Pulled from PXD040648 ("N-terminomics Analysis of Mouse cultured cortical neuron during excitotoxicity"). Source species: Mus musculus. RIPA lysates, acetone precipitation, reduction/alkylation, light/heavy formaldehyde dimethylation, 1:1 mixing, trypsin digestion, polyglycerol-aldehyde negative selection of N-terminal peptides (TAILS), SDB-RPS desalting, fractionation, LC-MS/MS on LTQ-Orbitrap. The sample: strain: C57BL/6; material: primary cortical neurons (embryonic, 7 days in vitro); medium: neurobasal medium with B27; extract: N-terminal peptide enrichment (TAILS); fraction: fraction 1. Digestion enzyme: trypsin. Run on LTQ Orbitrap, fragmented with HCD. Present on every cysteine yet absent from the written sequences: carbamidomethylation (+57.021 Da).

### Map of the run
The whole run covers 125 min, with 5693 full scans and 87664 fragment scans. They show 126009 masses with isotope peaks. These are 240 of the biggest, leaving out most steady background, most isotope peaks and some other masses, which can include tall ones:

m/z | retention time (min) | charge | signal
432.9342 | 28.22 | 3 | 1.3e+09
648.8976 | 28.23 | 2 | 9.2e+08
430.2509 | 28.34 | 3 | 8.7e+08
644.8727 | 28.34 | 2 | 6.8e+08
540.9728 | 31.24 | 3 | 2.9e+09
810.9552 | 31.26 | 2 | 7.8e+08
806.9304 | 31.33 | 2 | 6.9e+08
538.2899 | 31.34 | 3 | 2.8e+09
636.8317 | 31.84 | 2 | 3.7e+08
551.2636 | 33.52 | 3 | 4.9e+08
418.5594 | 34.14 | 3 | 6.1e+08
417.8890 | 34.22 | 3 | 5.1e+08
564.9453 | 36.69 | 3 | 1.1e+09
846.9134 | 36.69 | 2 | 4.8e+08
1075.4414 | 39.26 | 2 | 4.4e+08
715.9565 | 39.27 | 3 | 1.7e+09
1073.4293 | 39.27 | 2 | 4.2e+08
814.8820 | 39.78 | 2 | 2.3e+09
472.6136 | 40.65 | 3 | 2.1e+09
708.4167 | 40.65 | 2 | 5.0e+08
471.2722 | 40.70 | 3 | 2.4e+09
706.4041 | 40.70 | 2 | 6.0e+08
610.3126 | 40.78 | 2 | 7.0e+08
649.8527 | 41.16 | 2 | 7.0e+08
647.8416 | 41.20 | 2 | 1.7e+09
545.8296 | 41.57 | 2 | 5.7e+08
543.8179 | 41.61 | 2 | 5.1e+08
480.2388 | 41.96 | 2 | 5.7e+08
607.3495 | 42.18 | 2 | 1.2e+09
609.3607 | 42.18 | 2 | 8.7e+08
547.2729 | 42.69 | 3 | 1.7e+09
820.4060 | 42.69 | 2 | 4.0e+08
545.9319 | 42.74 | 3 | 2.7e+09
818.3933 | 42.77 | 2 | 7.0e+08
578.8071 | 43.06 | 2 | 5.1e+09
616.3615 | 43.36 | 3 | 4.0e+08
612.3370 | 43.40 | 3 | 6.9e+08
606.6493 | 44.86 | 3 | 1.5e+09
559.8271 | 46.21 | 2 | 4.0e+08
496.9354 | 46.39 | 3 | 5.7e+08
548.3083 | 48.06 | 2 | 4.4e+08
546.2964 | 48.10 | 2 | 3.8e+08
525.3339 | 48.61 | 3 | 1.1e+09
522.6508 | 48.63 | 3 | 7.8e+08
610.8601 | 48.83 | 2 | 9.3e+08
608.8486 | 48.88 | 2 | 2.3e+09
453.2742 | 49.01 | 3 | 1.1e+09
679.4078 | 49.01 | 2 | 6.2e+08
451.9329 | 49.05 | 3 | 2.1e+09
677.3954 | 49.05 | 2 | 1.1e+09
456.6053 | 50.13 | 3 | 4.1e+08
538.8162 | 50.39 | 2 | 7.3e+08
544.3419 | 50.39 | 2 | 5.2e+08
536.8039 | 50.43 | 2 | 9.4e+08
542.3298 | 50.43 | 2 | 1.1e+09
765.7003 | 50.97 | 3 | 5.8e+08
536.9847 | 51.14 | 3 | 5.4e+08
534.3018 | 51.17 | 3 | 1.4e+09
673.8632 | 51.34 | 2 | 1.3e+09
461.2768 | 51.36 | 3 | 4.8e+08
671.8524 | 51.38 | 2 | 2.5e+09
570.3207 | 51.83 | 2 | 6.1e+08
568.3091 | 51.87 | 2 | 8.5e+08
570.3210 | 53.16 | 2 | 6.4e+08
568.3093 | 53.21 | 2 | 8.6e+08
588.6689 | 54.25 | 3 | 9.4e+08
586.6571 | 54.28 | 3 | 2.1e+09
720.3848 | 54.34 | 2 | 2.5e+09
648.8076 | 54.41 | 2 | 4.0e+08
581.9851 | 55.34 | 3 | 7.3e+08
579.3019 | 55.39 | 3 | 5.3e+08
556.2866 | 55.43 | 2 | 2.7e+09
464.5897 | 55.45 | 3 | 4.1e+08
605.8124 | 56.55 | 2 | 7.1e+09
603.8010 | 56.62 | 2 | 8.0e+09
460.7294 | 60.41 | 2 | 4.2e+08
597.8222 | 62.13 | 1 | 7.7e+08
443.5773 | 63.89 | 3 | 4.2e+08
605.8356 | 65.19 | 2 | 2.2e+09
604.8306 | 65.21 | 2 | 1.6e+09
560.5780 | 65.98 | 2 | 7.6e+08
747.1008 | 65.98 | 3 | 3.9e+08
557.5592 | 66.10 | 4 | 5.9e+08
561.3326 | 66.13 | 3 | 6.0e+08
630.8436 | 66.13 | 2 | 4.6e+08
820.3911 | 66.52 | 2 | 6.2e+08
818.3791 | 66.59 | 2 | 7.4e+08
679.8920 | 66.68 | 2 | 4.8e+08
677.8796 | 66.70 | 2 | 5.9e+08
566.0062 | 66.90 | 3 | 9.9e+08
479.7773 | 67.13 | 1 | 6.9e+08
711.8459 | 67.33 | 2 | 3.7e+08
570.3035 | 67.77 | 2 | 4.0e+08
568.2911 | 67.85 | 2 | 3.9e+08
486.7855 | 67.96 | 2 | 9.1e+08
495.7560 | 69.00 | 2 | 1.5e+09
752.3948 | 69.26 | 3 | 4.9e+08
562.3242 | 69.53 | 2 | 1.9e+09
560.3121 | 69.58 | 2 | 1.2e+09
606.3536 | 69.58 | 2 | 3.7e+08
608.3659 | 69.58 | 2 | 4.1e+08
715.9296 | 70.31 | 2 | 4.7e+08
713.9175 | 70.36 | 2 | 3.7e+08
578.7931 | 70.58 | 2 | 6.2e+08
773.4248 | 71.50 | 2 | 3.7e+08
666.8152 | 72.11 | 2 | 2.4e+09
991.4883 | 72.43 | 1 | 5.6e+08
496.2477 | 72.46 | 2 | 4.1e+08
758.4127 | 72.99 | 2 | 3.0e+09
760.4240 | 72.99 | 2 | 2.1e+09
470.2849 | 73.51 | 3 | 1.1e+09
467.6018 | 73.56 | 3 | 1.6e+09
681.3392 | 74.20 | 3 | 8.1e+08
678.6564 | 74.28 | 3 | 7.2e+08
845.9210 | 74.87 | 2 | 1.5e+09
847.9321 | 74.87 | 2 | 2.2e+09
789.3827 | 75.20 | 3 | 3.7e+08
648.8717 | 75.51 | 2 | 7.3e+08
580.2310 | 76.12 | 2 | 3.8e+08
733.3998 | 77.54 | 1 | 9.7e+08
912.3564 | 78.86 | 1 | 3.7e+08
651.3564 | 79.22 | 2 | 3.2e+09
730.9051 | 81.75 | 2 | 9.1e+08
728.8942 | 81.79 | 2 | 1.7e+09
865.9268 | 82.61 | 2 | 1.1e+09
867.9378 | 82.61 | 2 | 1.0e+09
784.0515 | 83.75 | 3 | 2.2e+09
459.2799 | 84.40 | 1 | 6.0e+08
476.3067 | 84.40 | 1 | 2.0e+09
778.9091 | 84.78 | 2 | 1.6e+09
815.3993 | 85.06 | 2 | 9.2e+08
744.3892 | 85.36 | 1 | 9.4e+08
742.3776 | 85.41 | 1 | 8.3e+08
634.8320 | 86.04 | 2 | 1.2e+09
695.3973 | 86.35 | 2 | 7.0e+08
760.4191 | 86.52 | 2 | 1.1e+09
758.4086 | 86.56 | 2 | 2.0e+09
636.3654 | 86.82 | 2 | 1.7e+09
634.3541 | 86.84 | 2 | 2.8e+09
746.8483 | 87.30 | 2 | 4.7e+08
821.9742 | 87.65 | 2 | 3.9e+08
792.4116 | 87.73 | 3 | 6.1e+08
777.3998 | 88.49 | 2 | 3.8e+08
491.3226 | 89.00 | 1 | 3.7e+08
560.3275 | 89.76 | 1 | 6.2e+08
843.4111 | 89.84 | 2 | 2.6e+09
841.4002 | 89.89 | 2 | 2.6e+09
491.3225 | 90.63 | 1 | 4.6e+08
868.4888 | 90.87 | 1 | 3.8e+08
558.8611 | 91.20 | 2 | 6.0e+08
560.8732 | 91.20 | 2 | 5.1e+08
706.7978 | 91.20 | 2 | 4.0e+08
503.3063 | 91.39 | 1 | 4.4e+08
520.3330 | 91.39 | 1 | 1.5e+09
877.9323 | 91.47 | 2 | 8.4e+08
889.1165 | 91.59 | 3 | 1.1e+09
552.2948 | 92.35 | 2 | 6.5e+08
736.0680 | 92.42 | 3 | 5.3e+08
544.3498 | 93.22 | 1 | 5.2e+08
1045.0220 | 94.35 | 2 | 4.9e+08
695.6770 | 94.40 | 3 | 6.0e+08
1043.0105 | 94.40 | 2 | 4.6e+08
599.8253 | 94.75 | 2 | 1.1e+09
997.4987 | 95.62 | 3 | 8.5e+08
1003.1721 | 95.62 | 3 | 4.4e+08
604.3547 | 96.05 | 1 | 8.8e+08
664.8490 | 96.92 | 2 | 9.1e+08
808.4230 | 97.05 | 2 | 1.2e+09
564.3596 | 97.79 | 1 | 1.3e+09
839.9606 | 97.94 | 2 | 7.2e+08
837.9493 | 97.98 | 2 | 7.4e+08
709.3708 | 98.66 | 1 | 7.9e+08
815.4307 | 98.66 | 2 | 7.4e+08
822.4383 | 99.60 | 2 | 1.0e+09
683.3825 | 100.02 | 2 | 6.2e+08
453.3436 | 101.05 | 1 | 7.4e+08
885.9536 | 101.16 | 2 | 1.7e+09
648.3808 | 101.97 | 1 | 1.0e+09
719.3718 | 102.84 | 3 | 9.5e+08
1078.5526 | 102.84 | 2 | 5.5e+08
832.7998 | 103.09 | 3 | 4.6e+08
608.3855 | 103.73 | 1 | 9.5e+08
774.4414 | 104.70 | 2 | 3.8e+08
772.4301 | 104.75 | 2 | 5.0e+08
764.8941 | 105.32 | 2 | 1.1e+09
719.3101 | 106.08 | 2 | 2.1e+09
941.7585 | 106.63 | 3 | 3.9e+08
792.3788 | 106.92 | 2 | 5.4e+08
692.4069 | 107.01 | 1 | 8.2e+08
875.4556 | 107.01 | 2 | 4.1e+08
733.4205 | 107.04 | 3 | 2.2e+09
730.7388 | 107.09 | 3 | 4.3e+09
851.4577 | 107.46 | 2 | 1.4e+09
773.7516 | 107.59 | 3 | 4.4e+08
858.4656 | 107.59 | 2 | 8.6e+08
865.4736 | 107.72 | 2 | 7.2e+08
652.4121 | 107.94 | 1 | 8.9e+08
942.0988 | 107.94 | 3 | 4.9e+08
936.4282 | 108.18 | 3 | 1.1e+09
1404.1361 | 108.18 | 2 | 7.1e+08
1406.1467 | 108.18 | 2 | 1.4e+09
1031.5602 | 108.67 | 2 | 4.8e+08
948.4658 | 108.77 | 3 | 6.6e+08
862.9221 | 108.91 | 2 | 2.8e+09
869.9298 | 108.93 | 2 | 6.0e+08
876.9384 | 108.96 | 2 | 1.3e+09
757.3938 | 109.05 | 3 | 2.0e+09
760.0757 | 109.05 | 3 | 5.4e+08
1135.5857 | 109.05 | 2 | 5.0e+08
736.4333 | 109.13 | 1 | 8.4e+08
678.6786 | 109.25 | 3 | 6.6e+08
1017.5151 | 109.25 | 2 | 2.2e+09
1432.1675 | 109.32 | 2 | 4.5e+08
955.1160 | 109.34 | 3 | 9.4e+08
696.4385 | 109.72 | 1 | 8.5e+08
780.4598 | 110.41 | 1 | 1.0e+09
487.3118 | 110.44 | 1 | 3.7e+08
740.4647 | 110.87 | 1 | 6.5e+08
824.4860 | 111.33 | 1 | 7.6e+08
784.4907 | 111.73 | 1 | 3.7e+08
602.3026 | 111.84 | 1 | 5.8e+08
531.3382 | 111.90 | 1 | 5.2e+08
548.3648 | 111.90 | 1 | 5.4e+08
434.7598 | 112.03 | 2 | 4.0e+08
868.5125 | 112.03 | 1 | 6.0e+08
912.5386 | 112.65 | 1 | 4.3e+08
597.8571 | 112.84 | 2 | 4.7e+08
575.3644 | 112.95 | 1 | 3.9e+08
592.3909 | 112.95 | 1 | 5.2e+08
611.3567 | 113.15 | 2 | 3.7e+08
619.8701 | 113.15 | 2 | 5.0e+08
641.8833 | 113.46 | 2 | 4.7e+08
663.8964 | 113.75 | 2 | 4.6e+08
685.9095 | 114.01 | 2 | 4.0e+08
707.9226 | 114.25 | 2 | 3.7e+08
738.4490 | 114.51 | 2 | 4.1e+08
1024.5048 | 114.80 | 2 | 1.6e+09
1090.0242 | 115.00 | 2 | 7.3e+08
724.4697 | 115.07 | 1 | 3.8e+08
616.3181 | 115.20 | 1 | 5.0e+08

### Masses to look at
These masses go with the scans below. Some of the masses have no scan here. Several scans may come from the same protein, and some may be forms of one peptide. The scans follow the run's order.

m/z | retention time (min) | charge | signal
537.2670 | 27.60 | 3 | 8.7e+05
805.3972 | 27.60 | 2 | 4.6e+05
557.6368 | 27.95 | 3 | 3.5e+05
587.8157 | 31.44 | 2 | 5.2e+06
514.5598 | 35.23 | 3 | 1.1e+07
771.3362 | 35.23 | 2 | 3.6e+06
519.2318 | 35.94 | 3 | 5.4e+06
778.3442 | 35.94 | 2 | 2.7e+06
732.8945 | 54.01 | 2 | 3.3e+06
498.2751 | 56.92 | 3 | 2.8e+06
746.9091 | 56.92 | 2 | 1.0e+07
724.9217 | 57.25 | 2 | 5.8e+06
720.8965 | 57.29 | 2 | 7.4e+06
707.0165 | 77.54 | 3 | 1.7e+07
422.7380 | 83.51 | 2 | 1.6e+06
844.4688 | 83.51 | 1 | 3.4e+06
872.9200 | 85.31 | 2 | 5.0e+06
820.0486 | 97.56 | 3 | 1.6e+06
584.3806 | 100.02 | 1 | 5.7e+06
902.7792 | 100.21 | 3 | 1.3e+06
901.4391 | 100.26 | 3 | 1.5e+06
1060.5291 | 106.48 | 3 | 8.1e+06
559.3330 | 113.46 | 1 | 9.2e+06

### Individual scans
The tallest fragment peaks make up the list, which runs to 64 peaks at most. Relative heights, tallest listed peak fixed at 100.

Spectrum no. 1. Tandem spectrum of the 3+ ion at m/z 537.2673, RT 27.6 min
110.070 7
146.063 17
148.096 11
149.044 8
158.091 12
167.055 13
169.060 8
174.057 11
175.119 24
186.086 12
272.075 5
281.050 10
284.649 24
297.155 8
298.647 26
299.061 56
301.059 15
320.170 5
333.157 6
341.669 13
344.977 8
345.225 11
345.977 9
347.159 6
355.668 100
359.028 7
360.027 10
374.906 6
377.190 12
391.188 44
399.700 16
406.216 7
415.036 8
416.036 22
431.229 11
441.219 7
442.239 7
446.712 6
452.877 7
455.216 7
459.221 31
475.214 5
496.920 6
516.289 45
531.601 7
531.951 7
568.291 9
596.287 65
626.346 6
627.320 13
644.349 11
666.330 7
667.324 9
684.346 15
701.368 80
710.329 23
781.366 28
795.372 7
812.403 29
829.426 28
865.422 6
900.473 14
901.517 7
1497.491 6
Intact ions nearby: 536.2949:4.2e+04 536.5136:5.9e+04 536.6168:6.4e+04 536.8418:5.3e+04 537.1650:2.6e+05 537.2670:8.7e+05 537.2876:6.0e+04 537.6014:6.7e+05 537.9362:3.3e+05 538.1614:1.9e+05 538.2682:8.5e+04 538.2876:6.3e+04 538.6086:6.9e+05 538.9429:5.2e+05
Assigned peaks:
110.070: imm(H)
158.091: y1-NH3
175.119: y1
186.086: int. NA
298.647: b4++
345.225: y3
347.159: b5-NH3++
355.668: b5++
391.188: b6++
431.229: a3
441.219: b3-H2O
442.239: y4-NH3
455.216: b7++
475.214: b8-NH3++
516.289: y5
568.291: a4
596.287: b4
627.320: y6-NH3
644.349: y6
684.346: y7-NH3
701.368: y7
710.329: b5
781.366: b6
812.403: y8-NH3
829.426: y8
900.473: y9
Match: MEK[Butyryl]HNAQGQGNGLR
Estimated confidence: 85%
Source protein: Protein phosphatase 1A (Ppm1a, P49443)

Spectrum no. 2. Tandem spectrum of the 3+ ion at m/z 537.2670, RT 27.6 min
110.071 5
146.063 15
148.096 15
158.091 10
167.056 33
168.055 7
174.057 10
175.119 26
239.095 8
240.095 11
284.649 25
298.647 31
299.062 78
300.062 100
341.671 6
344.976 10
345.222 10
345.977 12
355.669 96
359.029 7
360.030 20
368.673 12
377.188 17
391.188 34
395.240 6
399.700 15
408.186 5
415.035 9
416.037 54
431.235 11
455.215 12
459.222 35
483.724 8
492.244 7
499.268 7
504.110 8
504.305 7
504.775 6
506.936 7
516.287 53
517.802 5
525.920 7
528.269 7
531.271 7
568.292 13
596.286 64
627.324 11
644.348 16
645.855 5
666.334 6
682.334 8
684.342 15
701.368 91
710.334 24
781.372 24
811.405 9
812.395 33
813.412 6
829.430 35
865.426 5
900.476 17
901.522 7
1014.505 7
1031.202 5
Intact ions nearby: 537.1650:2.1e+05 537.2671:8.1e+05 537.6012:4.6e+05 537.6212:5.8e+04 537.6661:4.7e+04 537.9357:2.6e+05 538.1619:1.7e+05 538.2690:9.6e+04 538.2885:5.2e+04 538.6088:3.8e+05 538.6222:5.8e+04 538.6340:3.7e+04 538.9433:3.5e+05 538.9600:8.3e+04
Same precursor as scan 1 and at about the same time. Shared peaks include that scan's b7++, y1, y3, y5, y6, y7, y8 and y9.
Assigned peaks:
110.071: imm(H)
158.091: y1-NH3
175.119: y1
298.647: b4++
345.222: y3
355.669: b5++
391.188: b6++
431.235: a3
455.215: b7++
459.222: b3
483.724: b8++
499.268: y5-NH3
516.287: y5
531.271: p-H2O+++
568.292: a4
596.286: b4
627.324: y6-NH3
644.348: y6
682.334: a5
684.342: y7-NH3
701.368: y7
710.334: b5
781.372: b6
812.395: y8-NH3
829.430: y8
900.476: y9
1014.505: y10
Match: MEK[Butyryl]HNAQGQGNGLR
Estimated confidence: 75%
Source protein: Protein phosphatase 1A (Ppm1a, P49443), if the peptide is right

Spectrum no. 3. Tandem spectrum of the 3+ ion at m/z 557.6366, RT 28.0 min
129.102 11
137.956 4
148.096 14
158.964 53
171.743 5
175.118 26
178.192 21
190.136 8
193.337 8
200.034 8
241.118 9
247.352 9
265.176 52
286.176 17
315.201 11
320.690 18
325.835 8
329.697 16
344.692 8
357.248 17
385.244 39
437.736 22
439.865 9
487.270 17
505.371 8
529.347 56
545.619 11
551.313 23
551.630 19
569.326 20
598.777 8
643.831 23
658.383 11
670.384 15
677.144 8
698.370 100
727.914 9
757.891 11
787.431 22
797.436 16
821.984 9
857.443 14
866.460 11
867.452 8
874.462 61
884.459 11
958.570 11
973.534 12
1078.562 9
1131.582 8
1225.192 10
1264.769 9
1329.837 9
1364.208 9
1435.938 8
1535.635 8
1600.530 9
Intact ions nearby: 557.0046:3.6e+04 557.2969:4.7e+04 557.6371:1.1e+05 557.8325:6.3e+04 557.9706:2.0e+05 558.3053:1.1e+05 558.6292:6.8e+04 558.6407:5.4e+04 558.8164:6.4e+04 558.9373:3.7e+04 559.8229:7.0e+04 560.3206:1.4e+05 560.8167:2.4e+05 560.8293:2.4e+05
Assigned peaks:
175.118: y1
265.176: y4++
286.176: b2
320.690: y5-H2O++
329.697: y5++
357.248: a3
385.244: b3
437.736: y7++
487.270: y8++
529.347: y4
551.313: b5-H2O
551.630: p-H2O+++
569.326: b5
643.831: y11++
658.383: y5
698.370: b6
757.891: y13++
787.431: y6
797.436: b7
857.443: y7-NH3
866.460: b8-H2O
867.452: b8-NH3
874.462: y7
884.459: b8
973.534: y8
Match: K[Dimethyl]EVPSEVSEEPTK[Dimethyl]R
Estimated confidence: 85%
Source protein: Unconventional prefoldin RPB5 interactor (Uri1, Q3TLD5)

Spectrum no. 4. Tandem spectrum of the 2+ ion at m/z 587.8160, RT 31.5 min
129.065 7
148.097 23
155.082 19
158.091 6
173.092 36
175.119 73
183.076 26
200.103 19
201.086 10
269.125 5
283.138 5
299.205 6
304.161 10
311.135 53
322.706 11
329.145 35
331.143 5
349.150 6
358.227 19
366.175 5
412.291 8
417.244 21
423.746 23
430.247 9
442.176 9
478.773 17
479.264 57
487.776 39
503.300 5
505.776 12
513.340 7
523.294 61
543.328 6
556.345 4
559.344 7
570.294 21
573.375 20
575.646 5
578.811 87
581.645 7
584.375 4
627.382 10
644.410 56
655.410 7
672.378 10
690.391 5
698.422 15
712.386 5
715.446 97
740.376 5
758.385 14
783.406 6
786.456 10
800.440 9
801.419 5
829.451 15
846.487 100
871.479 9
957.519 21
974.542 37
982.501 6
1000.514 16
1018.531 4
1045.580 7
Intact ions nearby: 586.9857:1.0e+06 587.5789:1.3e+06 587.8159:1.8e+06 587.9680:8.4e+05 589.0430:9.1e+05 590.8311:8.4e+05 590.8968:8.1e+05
Assigned peaks:
158.091: y1-NH3
173.092: a2
175.119: y1
183.076: b2-H2O
200.103: int. AQ
201.086: b2
299.205: int. AAK[Dimethyl]
304.161: y2
311.135: b3-H2O
322.706: y5++
329.145: b3
331.143: int. AQM
358.227: y6++
412.291: int. AAK[Dimethyl]L
417.244: y3
423.746: y7++
430.247: int. MAAK[Dimethyl]
442.176: b4-H2O
478.773: y8-H2O++
479.264: y8-NH3++
487.776: y8++
523.294: y9++
556.345: y4-NH3
573.375: y4
578.811: p-H2O++
627.382: y5-NH3
644.410: y5
698.422: y6-NH3
715.446: y6
740.376: b7-H2O
758.385: b7
829.451: y7-NH3
846.487: y7
871.479: b8
957.519: y8-NH3
974.542: y8
982.501: b9-H2O
1000.514: b9
1045.580: y9
Match: EAQMAAK[Dimethyl]LER
Estimated confidence: 90%
Source protein: Stathmin (Stmn1, P54227)

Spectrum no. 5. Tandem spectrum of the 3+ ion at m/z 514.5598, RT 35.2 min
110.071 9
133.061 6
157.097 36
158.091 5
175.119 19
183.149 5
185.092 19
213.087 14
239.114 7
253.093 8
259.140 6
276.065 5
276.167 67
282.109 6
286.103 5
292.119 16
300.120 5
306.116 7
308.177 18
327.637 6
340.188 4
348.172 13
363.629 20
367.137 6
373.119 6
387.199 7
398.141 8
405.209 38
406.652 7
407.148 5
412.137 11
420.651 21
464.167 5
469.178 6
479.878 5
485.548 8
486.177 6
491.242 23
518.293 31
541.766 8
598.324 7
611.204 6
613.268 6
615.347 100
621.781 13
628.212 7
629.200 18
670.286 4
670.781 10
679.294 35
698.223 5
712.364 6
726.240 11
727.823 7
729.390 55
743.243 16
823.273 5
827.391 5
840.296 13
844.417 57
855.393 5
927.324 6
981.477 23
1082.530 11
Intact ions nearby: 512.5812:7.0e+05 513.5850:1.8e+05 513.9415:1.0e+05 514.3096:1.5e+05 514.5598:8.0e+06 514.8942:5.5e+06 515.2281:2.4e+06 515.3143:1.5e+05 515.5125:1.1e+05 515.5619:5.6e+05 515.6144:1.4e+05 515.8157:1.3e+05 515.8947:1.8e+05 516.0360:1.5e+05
Assigned peaks:
110.071: imm(H)
157.097: a2
158.091: y1-NH3
175.119: y1
185.092: b2
213.087: int. PD
239.114: int. TH
253.093: int. HD
259.140: y2-NH3
276.065: int. DC
276.167: y2
282.109: b3-H2O
300.120: b3
308.177: y5++
340.188: int. PLE
367.137: int. HDN
373.119: int. PDC
387.199: y3-H2O
398.141: b7-H2O++
405.209: y3
407.148: b7++
464.167: b8++
485.548: y12+++
491.242: y8++
518.293: y4
541.766: y9++
598.324: y5-NH3
613.268: y10-NH3++
615.347: y5
621.781: y10++
670.286: y11-H2O++
670.781: y11-NH3++
679.294: y11++
712.364: y6-NH3
727.823: y12++
729.390: y6
827.391: y7-NH3
844.417: y7
927.324: b8
981.477: y8
1082.530: y9
Match: SPDCTHDNPLETR
Estimated confidence: 99%
Source protein: Sodium/potassium-transporting ATPase subunit alpha-3 (Atp1a3, Q6PIC6)

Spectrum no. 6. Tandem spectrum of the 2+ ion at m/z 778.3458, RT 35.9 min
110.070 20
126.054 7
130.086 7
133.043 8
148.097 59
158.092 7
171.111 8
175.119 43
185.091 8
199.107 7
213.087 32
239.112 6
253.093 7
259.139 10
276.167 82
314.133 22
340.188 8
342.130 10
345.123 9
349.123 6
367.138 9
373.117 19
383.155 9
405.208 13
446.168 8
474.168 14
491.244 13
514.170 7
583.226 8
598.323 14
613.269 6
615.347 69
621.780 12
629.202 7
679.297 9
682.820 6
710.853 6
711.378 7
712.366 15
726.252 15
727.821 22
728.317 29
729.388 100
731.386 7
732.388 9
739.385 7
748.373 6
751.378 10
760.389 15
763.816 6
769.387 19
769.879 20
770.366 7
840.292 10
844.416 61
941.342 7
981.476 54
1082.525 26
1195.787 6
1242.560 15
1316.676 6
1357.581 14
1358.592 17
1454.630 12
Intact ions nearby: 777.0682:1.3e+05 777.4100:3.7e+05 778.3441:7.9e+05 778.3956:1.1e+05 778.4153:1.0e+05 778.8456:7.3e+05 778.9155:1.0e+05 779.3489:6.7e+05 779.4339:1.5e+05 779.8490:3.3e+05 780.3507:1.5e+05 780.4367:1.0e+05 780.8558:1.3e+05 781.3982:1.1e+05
Assigned peaks: -
Match: none found

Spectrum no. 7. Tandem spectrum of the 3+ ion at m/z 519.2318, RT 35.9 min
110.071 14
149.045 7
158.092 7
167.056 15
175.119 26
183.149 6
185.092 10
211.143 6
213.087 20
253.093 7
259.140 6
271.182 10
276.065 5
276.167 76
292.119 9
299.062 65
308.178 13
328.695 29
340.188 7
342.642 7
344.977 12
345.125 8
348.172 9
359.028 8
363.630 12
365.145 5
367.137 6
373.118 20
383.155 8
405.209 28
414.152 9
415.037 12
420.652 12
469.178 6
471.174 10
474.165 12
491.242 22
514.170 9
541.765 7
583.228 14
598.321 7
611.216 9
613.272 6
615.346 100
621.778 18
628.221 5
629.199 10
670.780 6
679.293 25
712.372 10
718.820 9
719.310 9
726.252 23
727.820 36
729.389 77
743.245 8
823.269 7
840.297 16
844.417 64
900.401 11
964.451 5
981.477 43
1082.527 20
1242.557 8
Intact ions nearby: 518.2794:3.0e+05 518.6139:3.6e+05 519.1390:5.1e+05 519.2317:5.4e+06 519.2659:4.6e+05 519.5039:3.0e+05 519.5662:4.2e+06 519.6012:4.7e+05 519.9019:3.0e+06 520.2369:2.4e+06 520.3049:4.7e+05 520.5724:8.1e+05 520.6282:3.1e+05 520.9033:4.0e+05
Assigned peaks: -
Match: no reliable match

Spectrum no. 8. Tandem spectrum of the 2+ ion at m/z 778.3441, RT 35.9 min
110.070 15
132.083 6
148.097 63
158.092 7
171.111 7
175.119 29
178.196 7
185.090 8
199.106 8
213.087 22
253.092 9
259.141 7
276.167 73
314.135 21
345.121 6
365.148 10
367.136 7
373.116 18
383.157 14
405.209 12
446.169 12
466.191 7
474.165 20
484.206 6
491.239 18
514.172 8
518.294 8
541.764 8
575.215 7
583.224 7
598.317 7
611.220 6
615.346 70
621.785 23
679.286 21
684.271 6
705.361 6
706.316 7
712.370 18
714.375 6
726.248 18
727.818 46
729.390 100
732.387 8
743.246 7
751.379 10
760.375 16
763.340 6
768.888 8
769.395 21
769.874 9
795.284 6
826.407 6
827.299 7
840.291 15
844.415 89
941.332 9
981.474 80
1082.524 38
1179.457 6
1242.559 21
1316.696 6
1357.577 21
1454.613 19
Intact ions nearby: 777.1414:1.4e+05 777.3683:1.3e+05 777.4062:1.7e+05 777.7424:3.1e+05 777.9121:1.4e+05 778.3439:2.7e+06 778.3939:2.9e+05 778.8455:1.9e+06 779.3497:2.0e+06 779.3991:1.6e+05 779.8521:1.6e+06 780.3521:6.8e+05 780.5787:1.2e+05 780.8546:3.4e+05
Assigned peaks: -
Match: no reliable match

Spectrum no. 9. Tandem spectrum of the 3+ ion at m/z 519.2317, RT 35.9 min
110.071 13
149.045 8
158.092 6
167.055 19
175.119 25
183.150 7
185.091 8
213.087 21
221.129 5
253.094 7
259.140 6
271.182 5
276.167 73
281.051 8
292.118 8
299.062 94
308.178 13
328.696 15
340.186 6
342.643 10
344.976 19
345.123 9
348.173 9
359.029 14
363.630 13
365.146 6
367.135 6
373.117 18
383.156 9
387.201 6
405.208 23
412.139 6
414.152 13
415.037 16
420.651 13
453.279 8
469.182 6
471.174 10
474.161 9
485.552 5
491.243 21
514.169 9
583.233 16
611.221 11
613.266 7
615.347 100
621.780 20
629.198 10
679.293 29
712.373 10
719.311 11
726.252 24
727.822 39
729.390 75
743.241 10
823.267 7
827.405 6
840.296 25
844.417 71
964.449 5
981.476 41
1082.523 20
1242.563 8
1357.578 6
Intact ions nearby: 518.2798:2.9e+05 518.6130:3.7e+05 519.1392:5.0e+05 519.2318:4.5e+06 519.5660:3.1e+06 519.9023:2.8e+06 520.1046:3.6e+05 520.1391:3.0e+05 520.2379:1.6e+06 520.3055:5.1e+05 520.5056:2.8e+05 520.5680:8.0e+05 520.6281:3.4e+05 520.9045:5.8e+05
Assigned peaks: -
Match: no confident match

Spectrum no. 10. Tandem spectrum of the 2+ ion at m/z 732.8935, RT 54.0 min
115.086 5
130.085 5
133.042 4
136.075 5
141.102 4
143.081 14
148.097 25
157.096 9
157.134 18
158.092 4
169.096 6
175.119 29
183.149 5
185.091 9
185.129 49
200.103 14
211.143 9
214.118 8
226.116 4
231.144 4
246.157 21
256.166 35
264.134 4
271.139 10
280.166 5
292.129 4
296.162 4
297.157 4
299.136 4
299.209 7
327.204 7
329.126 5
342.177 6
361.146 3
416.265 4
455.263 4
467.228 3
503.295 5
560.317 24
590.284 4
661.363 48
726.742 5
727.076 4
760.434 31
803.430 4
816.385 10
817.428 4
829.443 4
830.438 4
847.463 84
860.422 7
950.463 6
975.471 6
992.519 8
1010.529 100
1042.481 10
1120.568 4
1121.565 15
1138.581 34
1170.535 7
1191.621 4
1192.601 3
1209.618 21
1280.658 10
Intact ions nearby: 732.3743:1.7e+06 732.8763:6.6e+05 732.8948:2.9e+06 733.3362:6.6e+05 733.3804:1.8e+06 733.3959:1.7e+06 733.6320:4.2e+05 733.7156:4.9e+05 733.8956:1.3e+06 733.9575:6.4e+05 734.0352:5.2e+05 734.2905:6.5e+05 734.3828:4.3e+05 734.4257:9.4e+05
Assigned peaks:
115.086: int. AA-CO
136.075: imm(Y)
143.081: int. AA
157.134: a2
158.092: y1-NH3
175.119: y1
185.129: b2
200.103: int. AQ
214.118: int. AAA
246.157: y2
256.166: b3
264.134: int. QY-CO
271.139: int. AAQ
292.129: int. QY
299.209: a4
327.204: b4
342.177: int. AAAQ
416.265: y4
455.263: b5
503.295: y5
560.317: y6
661.363: y7
760.434: y8
830.438: y9-NH3
847.463: y9
992.519: y10-H2O
1010.529: y10
1120.568: b12
1121.565: y11-NH3
1138.581: y11
1191.621: y12-H2O
1192.601: y12-NH3
1209.618: y12
1280.658: y13
Match: IAAAQYSVTGSAVAR
Estimated confidence: 99%
Source protein: Clathrin coat assembly protein AP180 (Snap91, Q61548)

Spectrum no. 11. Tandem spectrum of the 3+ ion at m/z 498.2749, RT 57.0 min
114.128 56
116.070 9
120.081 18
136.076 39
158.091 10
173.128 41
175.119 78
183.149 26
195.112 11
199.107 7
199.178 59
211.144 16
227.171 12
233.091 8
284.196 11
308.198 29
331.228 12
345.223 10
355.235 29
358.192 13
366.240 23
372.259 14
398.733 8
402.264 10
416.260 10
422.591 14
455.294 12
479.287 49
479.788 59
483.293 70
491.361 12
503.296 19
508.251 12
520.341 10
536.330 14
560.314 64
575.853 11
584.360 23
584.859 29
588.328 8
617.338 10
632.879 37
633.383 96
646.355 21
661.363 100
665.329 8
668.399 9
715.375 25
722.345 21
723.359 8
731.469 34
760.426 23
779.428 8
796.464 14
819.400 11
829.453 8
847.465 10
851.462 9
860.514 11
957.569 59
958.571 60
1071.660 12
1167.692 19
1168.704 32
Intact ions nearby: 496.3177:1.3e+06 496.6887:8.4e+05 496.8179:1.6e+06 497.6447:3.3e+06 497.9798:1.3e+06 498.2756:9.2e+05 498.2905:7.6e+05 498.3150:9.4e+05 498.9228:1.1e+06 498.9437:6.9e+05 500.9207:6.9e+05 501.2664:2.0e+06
Compared with scan 10, this peptide measures about 28.03 Da heavier. The peaks in common include that scan's y1, y4, y5, y6, y7, y8 and y9. Shifted by that mass: that scan's b3 to 284.196, b4 to 355.235, b5 to 483.293.
Assigned peaks:
114.128: a1
136.076: imm(Y)
158.091: y1-NH3
175.119: y1
284.196: b3
345.223: y3
355.235: b4
416.260: y4
483.293: b5
503.296: y5
560.314: y6
646.355: b6
661.363: y7
715.375: b7-H2O
760.426: y8
829.453: y9-H2O
847.465: y9
Match: [Dimethyl]-IAAAQYSVTGSAVAR
Estimated confidence: 90%
Source protein: Clathrin coat assembly protein AP180 (Snap91, Q61548)

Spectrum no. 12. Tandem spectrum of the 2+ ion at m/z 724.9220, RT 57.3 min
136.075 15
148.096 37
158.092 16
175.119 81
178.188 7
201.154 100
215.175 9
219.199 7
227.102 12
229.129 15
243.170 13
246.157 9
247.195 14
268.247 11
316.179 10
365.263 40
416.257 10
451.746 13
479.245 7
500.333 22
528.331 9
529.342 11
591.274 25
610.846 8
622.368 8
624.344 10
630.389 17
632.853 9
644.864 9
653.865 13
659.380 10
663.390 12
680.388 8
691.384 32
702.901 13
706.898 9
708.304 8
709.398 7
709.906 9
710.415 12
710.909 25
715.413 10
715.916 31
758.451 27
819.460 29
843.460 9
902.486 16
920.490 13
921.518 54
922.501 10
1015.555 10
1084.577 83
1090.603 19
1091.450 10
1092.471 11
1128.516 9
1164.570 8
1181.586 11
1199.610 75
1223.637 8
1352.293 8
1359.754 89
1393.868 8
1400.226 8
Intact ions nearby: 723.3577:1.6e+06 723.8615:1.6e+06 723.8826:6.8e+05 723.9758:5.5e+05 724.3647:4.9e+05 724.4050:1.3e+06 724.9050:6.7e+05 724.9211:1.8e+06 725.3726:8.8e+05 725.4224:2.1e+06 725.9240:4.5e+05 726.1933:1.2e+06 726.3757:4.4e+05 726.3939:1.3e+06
Assigned peaks:
136.075: imm(Y)
158.092: y1-NH3
175.119: y1
229.129: y2-NH3
246.157: y2
365.263: b3
416.257: y4
451.746: b7-H2O++
500.333: a4
528.331: b4
529.342: y5
630.389: y6
663.390: a5
680.388: y11++
691.384: b5
715.916: p-H2O++
758.451: y7
819.460: b6
902.486: b7-H2O
920.490: b7
921.518: y8
1015.555: b8-H2O
1084.577: y9
1090.603: b9
1181.586: y10-H2O
1199.610: y10
1359.754: y11
Match: [Dimethyl:2H(4)]-GK[Dimethyl:2H(4)]DYYQTLGLAR
Estimated confidence: 90%
Source protein: DnaJ homolog subfamily B member 1 (Dnajb1, Q9QYJ3)

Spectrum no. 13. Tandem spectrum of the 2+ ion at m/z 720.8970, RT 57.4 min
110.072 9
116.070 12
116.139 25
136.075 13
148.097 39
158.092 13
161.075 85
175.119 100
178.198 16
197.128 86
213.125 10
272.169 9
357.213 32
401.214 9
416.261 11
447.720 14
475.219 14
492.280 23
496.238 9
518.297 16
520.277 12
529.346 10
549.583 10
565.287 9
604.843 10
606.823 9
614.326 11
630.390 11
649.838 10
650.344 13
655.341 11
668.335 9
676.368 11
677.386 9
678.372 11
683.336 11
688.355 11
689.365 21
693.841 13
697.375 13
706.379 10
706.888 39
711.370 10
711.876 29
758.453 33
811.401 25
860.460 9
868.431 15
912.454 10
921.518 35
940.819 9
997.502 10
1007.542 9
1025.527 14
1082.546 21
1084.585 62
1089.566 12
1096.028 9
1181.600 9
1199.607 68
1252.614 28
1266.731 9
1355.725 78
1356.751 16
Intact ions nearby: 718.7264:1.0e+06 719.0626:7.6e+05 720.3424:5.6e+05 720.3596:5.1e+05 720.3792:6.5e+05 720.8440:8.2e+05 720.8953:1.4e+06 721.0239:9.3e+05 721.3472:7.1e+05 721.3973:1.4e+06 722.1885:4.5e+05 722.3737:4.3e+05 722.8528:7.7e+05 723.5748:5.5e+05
Relative to scan 12, this peptide measures about 8.05 Da lighter. The peaks in common include scan 12's y1, y4, y5, y6, y7, y8, y9 and y10. Moved by the same mass: scan 12's b3 to 357.213, b4 to 520.277, b5 to 683.336, b6 to 811.401, b7 to 912.454.
Assigned peaks:
136.075: imm(Y)
158.092: y1-NH3
175.119: y1
357.213: b3
416.261: y4
447.720: b7-H2O++
492.280: a4
520.277: b4
529.346: y5
630.390: y6
655.341: a5
678.372: y11++
683.336: b5
758.453: y7
811.401: b6
912.454: b7
921.518: y8
1025.527: b8
1082.546: b9
1084.585: y9
1181.600: y10-H2O
1199.607: y10
1355.725: y11
Match: [Dimethyl]-GK[Dimethyl]DYYQTLGLAR
Estimated confidence: 90%
Source protein: DnaJ homolog subfamily B member 1 (Dnajb1, Q9QYJ3)

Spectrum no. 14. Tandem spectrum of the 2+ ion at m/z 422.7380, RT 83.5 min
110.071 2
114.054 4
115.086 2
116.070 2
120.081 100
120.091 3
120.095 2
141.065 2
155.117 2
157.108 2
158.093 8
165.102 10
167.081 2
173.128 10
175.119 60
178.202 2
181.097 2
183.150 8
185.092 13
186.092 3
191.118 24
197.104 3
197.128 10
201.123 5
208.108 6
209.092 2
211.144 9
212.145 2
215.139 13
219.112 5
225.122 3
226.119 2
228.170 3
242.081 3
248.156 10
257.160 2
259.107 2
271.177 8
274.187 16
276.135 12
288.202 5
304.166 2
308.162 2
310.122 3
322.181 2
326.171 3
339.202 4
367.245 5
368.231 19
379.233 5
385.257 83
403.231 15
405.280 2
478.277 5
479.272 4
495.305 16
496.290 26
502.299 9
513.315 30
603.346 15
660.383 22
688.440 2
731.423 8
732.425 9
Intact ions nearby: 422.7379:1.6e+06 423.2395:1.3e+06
Assigned peaks:
114.054: b1
120.081: imm(F)
157.108: y1-H2O
158.093: y1-NH3
167.081: b2-H2O
175.119: y1
183.150: int. PL-CO
185.092: b2
191.118: int. AF-CO
211.144: int. PL
219.112: int. AF
226.119: int. QP
257.160: y4++
271.177: y2-NH3
276.135: int. FQ
288.202: y2
304.166: a3
322.181: y5-NH3++
339.202: int. QPL
367.245: y3-H2O
368.231: y3-NH3
385.257: y3
495.305: y4-H2O
496.290: y4-NH3
513.315: y4
660.383: y5
731.423: y6
Match: [Acetyl]-AAFQPLR
Estimated confidence: 99%
Source protein: A kinase anchor protein 11 (Akap11, E9Q777)

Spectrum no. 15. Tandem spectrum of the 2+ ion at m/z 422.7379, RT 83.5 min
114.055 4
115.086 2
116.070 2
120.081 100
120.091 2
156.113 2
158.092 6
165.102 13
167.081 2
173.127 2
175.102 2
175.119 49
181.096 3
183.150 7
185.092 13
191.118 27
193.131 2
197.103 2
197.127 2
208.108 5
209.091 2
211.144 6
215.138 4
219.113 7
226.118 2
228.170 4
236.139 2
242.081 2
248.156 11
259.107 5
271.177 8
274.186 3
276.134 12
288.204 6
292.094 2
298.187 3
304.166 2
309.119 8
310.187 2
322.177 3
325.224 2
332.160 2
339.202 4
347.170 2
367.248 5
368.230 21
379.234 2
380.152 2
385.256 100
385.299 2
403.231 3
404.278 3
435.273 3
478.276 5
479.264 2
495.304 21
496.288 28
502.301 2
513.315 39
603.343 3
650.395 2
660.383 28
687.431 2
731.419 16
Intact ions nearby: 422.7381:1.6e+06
Same precursor as scan 14 and at about the same time. The peaks in common include scan 14's b1, b2, y1, y2, y3, y4, y5 and y6.
Assigned peaks:
114.055: b1
120.081: imm(F)
158.092: y1-NH3
167.081: b2-H2O
175.119: y1
183.150: int. PL-CO
185.092: b2
191.118: int. AF-CO
211.144: int. PL
219.113: int. AF
226.118: int. QP
271.177: y2-NH3
276.134: int. FQ
288.204: y2
304.166: a3
332.160: b3
339.202: int. QPL
347.170: int. AFQ
367.248: y3-H2O
368.230: y3-NH3
385.256: y3
495.304: y4-H2O
496.288: y4-NH3
513.315: y4
660.383: y5
731.419: y6
Match: [Acetyl]-AAFQPLR
Estimated confidence: 99%
Source protein: A kinase anchor protein 11 (Akap11, E9Q777)

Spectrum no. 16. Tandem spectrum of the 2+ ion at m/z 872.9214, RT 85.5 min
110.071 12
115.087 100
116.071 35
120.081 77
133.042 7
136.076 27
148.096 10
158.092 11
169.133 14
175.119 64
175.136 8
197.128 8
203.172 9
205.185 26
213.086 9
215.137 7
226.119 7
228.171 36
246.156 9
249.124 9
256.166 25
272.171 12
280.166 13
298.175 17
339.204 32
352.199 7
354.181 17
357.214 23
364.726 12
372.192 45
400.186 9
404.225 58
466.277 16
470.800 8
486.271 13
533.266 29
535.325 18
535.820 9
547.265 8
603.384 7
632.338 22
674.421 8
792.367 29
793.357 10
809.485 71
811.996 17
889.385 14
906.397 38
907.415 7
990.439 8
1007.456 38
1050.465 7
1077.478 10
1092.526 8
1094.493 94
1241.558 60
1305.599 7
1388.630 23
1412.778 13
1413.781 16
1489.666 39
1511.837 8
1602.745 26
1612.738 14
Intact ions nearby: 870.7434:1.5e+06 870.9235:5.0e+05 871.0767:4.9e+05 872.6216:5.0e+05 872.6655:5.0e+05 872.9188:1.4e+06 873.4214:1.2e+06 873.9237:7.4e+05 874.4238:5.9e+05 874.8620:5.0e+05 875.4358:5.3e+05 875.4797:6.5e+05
Assigned peaks:
115.087: a1
120.081: imm(F)
133.042: imm(C(cam))
158.092: y1-NH3
175.119: y1
197.128: int. IT-H2O
215.137: int. IT
228.171: a2
246.156: y2
249.124: int. TF
256.166: b2
339.204: b3-H2O
357.214: b3
404.225: y4
486.271: b4-H2O
533.266: y5
632.338: y6
792.367: y7
793.357: y14-NH3++
889.385: y8-NH3
906.397: y8
990.439: y9-NH3
1007.456: y9
1077.478: y10-NH3
1094.493: y10
1241.558: y11
1388.630: y12
1489.666: y13
1602.745: y14
Match: [Dimethyl]-NITFFSTNCVEGTAR
Estimated confidence: 90%
Source protein: Sodium/potassium-transporting ATPase subunit alpha-3 (Atp1a3, Q6PIC6)

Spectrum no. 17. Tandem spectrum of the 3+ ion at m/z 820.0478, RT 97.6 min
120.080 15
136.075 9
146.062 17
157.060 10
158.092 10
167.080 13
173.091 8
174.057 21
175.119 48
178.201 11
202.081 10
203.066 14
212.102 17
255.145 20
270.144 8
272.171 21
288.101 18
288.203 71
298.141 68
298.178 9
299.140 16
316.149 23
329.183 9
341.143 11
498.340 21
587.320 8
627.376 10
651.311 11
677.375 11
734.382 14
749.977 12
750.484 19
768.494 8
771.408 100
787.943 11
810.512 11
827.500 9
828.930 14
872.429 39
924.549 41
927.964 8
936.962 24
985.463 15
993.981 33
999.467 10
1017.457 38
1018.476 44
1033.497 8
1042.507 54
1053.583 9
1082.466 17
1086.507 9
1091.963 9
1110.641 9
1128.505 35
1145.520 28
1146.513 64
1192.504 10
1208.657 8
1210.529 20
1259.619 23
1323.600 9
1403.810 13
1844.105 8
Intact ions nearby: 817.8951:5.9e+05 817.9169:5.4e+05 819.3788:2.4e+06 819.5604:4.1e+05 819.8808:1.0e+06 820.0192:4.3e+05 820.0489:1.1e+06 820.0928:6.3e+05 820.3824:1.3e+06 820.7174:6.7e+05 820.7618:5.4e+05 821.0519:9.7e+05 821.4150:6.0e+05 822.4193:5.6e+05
Assigned peaks:
146.062: a1
158.092: y1-NH3
174.057: b1
175.119: y1
202.081: int. NS
203.066: int. SD
212.102: int. PN
255.145: y2-NH3
272.171: y2
288.101: b2
298.178: int. PSL
341.143: int. PNE
498.340: y4
627.376: y5
677.375: y12++
734.382: y13-NH3++
771.408: y14++
827.500: y7
828.930: y15++
872.429: y16++
924.549: y8
927.964: y17-H2O++
936.962: y17++
985.463: y18-NH3++
993.981: y18++
1033.497: y19-H2O++
1042.507: y19++
1053.583: y9
Match: [Acetyl]-MNSPNESDGMSGREPSLEILPR
Estimated confidence: 99%
Source protein: Histone deacetylase 5 (Hdac5, D6RH93)

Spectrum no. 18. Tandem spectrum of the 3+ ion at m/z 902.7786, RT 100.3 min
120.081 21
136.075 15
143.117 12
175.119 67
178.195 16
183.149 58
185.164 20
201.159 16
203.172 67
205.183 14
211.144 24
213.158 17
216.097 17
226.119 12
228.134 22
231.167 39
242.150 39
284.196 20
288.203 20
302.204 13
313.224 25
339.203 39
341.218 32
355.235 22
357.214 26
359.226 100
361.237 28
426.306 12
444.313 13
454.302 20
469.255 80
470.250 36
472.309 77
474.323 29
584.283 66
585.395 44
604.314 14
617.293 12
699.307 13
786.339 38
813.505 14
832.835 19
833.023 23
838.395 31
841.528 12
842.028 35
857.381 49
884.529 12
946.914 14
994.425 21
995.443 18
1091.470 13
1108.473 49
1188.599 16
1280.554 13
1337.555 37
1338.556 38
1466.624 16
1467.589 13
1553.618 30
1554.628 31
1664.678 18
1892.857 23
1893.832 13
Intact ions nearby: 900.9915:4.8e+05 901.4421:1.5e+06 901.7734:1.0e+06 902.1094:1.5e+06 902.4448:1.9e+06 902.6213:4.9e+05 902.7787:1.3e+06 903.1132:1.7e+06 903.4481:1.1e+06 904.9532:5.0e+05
Assigned peaks:
120.081: imm(F)
175.119: y1
205.183: a2
228.134: int. VAG
242.150: int. AGI
284.196: int. GII
339.203: int. PIQ
341.218: int. VAGI
355.235: int. AGII
361.237: b4
469.255: y3
474.323: b5
584.283: y4
699.307: y5
786.339: y6
832.835: y15-NH3++
857.381: y7
994.425: y8
1108.473: y9
1337.555: y12
1338.556: y12 13C
1553.618: y14
1554.628: y14 13C
1664.678: y15-NH3
Match: [Dimethyl:2H(4)]-TVAGIIVEPIQSEGGDNHASDDFFR
Estimated confidence: 90%
Source protein: 4-aminobutyrate aminotransferase, mitochondrial (Abat, P61922)

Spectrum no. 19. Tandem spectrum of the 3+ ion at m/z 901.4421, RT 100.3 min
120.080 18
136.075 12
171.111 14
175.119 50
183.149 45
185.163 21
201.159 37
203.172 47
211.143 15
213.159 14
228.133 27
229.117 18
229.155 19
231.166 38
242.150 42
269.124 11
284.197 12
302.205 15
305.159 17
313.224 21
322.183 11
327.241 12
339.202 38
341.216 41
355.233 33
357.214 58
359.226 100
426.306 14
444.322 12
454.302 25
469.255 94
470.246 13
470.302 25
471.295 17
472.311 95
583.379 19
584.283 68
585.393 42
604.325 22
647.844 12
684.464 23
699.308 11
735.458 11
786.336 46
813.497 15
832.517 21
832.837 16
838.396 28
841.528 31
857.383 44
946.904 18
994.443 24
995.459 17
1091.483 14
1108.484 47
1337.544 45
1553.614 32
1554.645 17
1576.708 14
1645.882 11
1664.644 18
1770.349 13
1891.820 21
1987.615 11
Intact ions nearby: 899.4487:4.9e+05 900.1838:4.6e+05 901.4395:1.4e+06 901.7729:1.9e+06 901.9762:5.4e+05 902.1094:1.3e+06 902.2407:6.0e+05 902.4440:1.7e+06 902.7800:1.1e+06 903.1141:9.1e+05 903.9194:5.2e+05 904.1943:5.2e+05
Relative to scan 18, this peptide measures about 4.01 Da lighter. The peaks in common include that scan's y4, y5, y6, y7, y8, y9, y12 and y14. Shifted by that mass: scan 18's b5 to 470.302.
Assigned peaks:
120.080: imm(F)
171.111: int. VA
175.119: y1
185.163: int. IV-CO
201.159: a2
211.143: b2-H2O
213.159: int. IV
228.133: int. VAG
229.117: int. VE
229.155: b2
242.150: int. IQ
284.197: int. GII
305.159: y2-NH3
322.183: y2
339.202: b4-H2O
341.216: int. VAGI
355.233: int. AGII
357.214: b4
469.255: y3
470.302: b5
583.379: b6
584.283: y4
699.308: y5
786.336: y6
832.837: y15-NH3++
857.383: y7
994.443: y8
1108.484: y9
1337.544: y12
1553.614: y14
1664.644: y15-NH3
1891.820: y17
Match: [Dimethyl]-TVAGIIVEPIQSEGGDNHASDDFFR
Estimated confidence: 90%
Source protein: 4-aminobutyrate aminotransferase, mitochondrial (Abat, P61922)

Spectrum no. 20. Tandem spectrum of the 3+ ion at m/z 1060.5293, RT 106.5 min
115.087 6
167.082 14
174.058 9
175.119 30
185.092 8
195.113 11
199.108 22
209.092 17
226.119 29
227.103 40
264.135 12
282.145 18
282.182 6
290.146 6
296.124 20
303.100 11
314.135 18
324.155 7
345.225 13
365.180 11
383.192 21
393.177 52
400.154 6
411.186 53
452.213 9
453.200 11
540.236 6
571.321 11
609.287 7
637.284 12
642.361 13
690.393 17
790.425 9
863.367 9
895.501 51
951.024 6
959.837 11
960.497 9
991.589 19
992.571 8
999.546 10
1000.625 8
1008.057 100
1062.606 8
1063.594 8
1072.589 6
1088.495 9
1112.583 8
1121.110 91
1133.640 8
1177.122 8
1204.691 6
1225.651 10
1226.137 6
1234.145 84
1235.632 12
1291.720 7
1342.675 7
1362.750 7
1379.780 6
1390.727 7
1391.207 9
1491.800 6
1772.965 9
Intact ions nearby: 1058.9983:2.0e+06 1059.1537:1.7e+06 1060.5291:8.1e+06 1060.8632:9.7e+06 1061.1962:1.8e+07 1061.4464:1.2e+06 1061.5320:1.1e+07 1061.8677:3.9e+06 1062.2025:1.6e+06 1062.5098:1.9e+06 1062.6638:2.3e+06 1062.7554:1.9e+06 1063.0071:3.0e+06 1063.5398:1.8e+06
Assigned peaks:
167.082: int. PS-H2O
174.058: b1
175.119: y1
185.092: int. PS
195.113: int. PP
199.108: int. EP-CO
209.092: int. EP-H2O
226.119: int. PQ
227.103: int. EP
264.135: int. PPS-H2O
282.145: int. PPS
282.182: int. PLA
296.124: int. PSE-H2O
303.100: b2
314.135: int. PSE
324.155: int. EPP
345.225: y3
400.154: b3
411.186: int. EPPS
452.213: int. PEPQ
453.200: int. EPEP
571.321: y5
637.284: int. PPSEPE
642.361: y6
690.393: y14++
790.425: y16++
895.501: y18++
951.024: y19-NH3++
959.837: y28+++
999.546: y20-NH3++
1008.057: y20++
1062.606: y10-NH3
1072.589: y21++
1112.583: y22-NH3++
1121.110: y22++
1133.640: y11-NH3
1177.122: y23-NH3++
1204.691: y12-NH3
1225.651: y24-NH3++
1234.145: y24++
1291.720: y13-NH3
1362.750: y14-NH3
1379.780: y14
1390.727: y27++
1491.800: y15-NH3
1772.965: y18-NH3
Match: [Acetyl]-MEPPSEPEPEPQPLAEASAAAPLRAPEVAR
Estimated confidence: 90%
Source protein: Unconventional prefoldin RPB5 interactor (Uri1, Q3TLD5)

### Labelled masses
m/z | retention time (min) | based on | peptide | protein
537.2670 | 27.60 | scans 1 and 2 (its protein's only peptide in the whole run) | MEK[Butyryl]HNAQGQGNGLR | Ppm1a (rests on one peptide)
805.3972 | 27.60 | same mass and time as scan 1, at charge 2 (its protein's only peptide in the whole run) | MEK[Butyryl]HNAQGQGNGLR | Ppm1a (rests on one peptide)
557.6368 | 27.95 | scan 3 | K[Dimethyl]EVPSEVSEEPTK[Dimethyl]R | Uri1
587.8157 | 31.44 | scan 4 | EAQMAAK[Dimethyl]LER | Stmn1
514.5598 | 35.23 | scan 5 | SPDCTHDNPLETR | Atp1a3
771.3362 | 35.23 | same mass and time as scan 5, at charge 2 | SPDCTHDNPLETR | Atp1a3
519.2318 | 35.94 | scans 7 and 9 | unlabelled | -
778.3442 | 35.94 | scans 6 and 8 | unlabelled | -
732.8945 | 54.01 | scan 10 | IAAAQYSVTGSAVAR | Snap91
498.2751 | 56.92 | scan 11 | [Dimethyl]-IAAAQYSVTGSAVAR | Snap91
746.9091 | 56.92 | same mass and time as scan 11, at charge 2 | [Dimethyl]-IAAAQYSVTGSAVAR | Snap91
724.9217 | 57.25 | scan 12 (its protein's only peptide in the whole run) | [Dimethyl:2H(4)]-GK[Dimethyl:2H(4)]DYYQTLGLAR | Dnajb1 (rests on one peptide)
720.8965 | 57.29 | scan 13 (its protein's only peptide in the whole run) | [Dimethyl]-GK[Dimethyl]DYYQTLGLAR | Dnajb1 (rests on one peptide)
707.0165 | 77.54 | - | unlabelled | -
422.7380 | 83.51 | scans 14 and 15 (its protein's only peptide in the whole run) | [Acetyl]-AAFQPLR | Akap11 (rests on one peptide)
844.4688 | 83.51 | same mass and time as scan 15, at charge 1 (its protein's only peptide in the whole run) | [Acetyl]-AAFQPLR | Akap11 (rests on one peptide)
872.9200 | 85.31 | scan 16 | [Dimethyl]-NITFFSTNCVEGTAR | Atp1a3
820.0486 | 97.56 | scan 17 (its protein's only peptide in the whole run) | [Acetyl]-MNSPNESDGMSGREPSLEILPR | Hdac5 (rests on one peptide)
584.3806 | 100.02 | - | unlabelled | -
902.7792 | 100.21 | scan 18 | [Dimethyl:2H(4)]-TVAGIIVEPIQSEGGDNHASDDFFR | Abat
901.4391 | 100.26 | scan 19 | [Dimethyl]-TVAGIIVEPIQSEGGDNHASDDFFR | Abat
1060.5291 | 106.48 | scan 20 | [Acetyl]-MEPPSEPEPEPQPLAEASAAAPLRAPEVAR | Uri1
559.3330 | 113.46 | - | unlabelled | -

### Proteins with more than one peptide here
- Scans 3 and 20: 2 peptides of Unconventional prefoldin RPB5 interactor (Uri1, Q3TLD5). These scans cover residues 1-30 and 505-518 of its 531 residues.
- Scans 5 and 16: 2 peptides of Sodium/potassium-transporting ATPase subunit alpha-3 (Atp1a3, Q6PIC6). These scans cover residues 218-245 of its 1013 residues.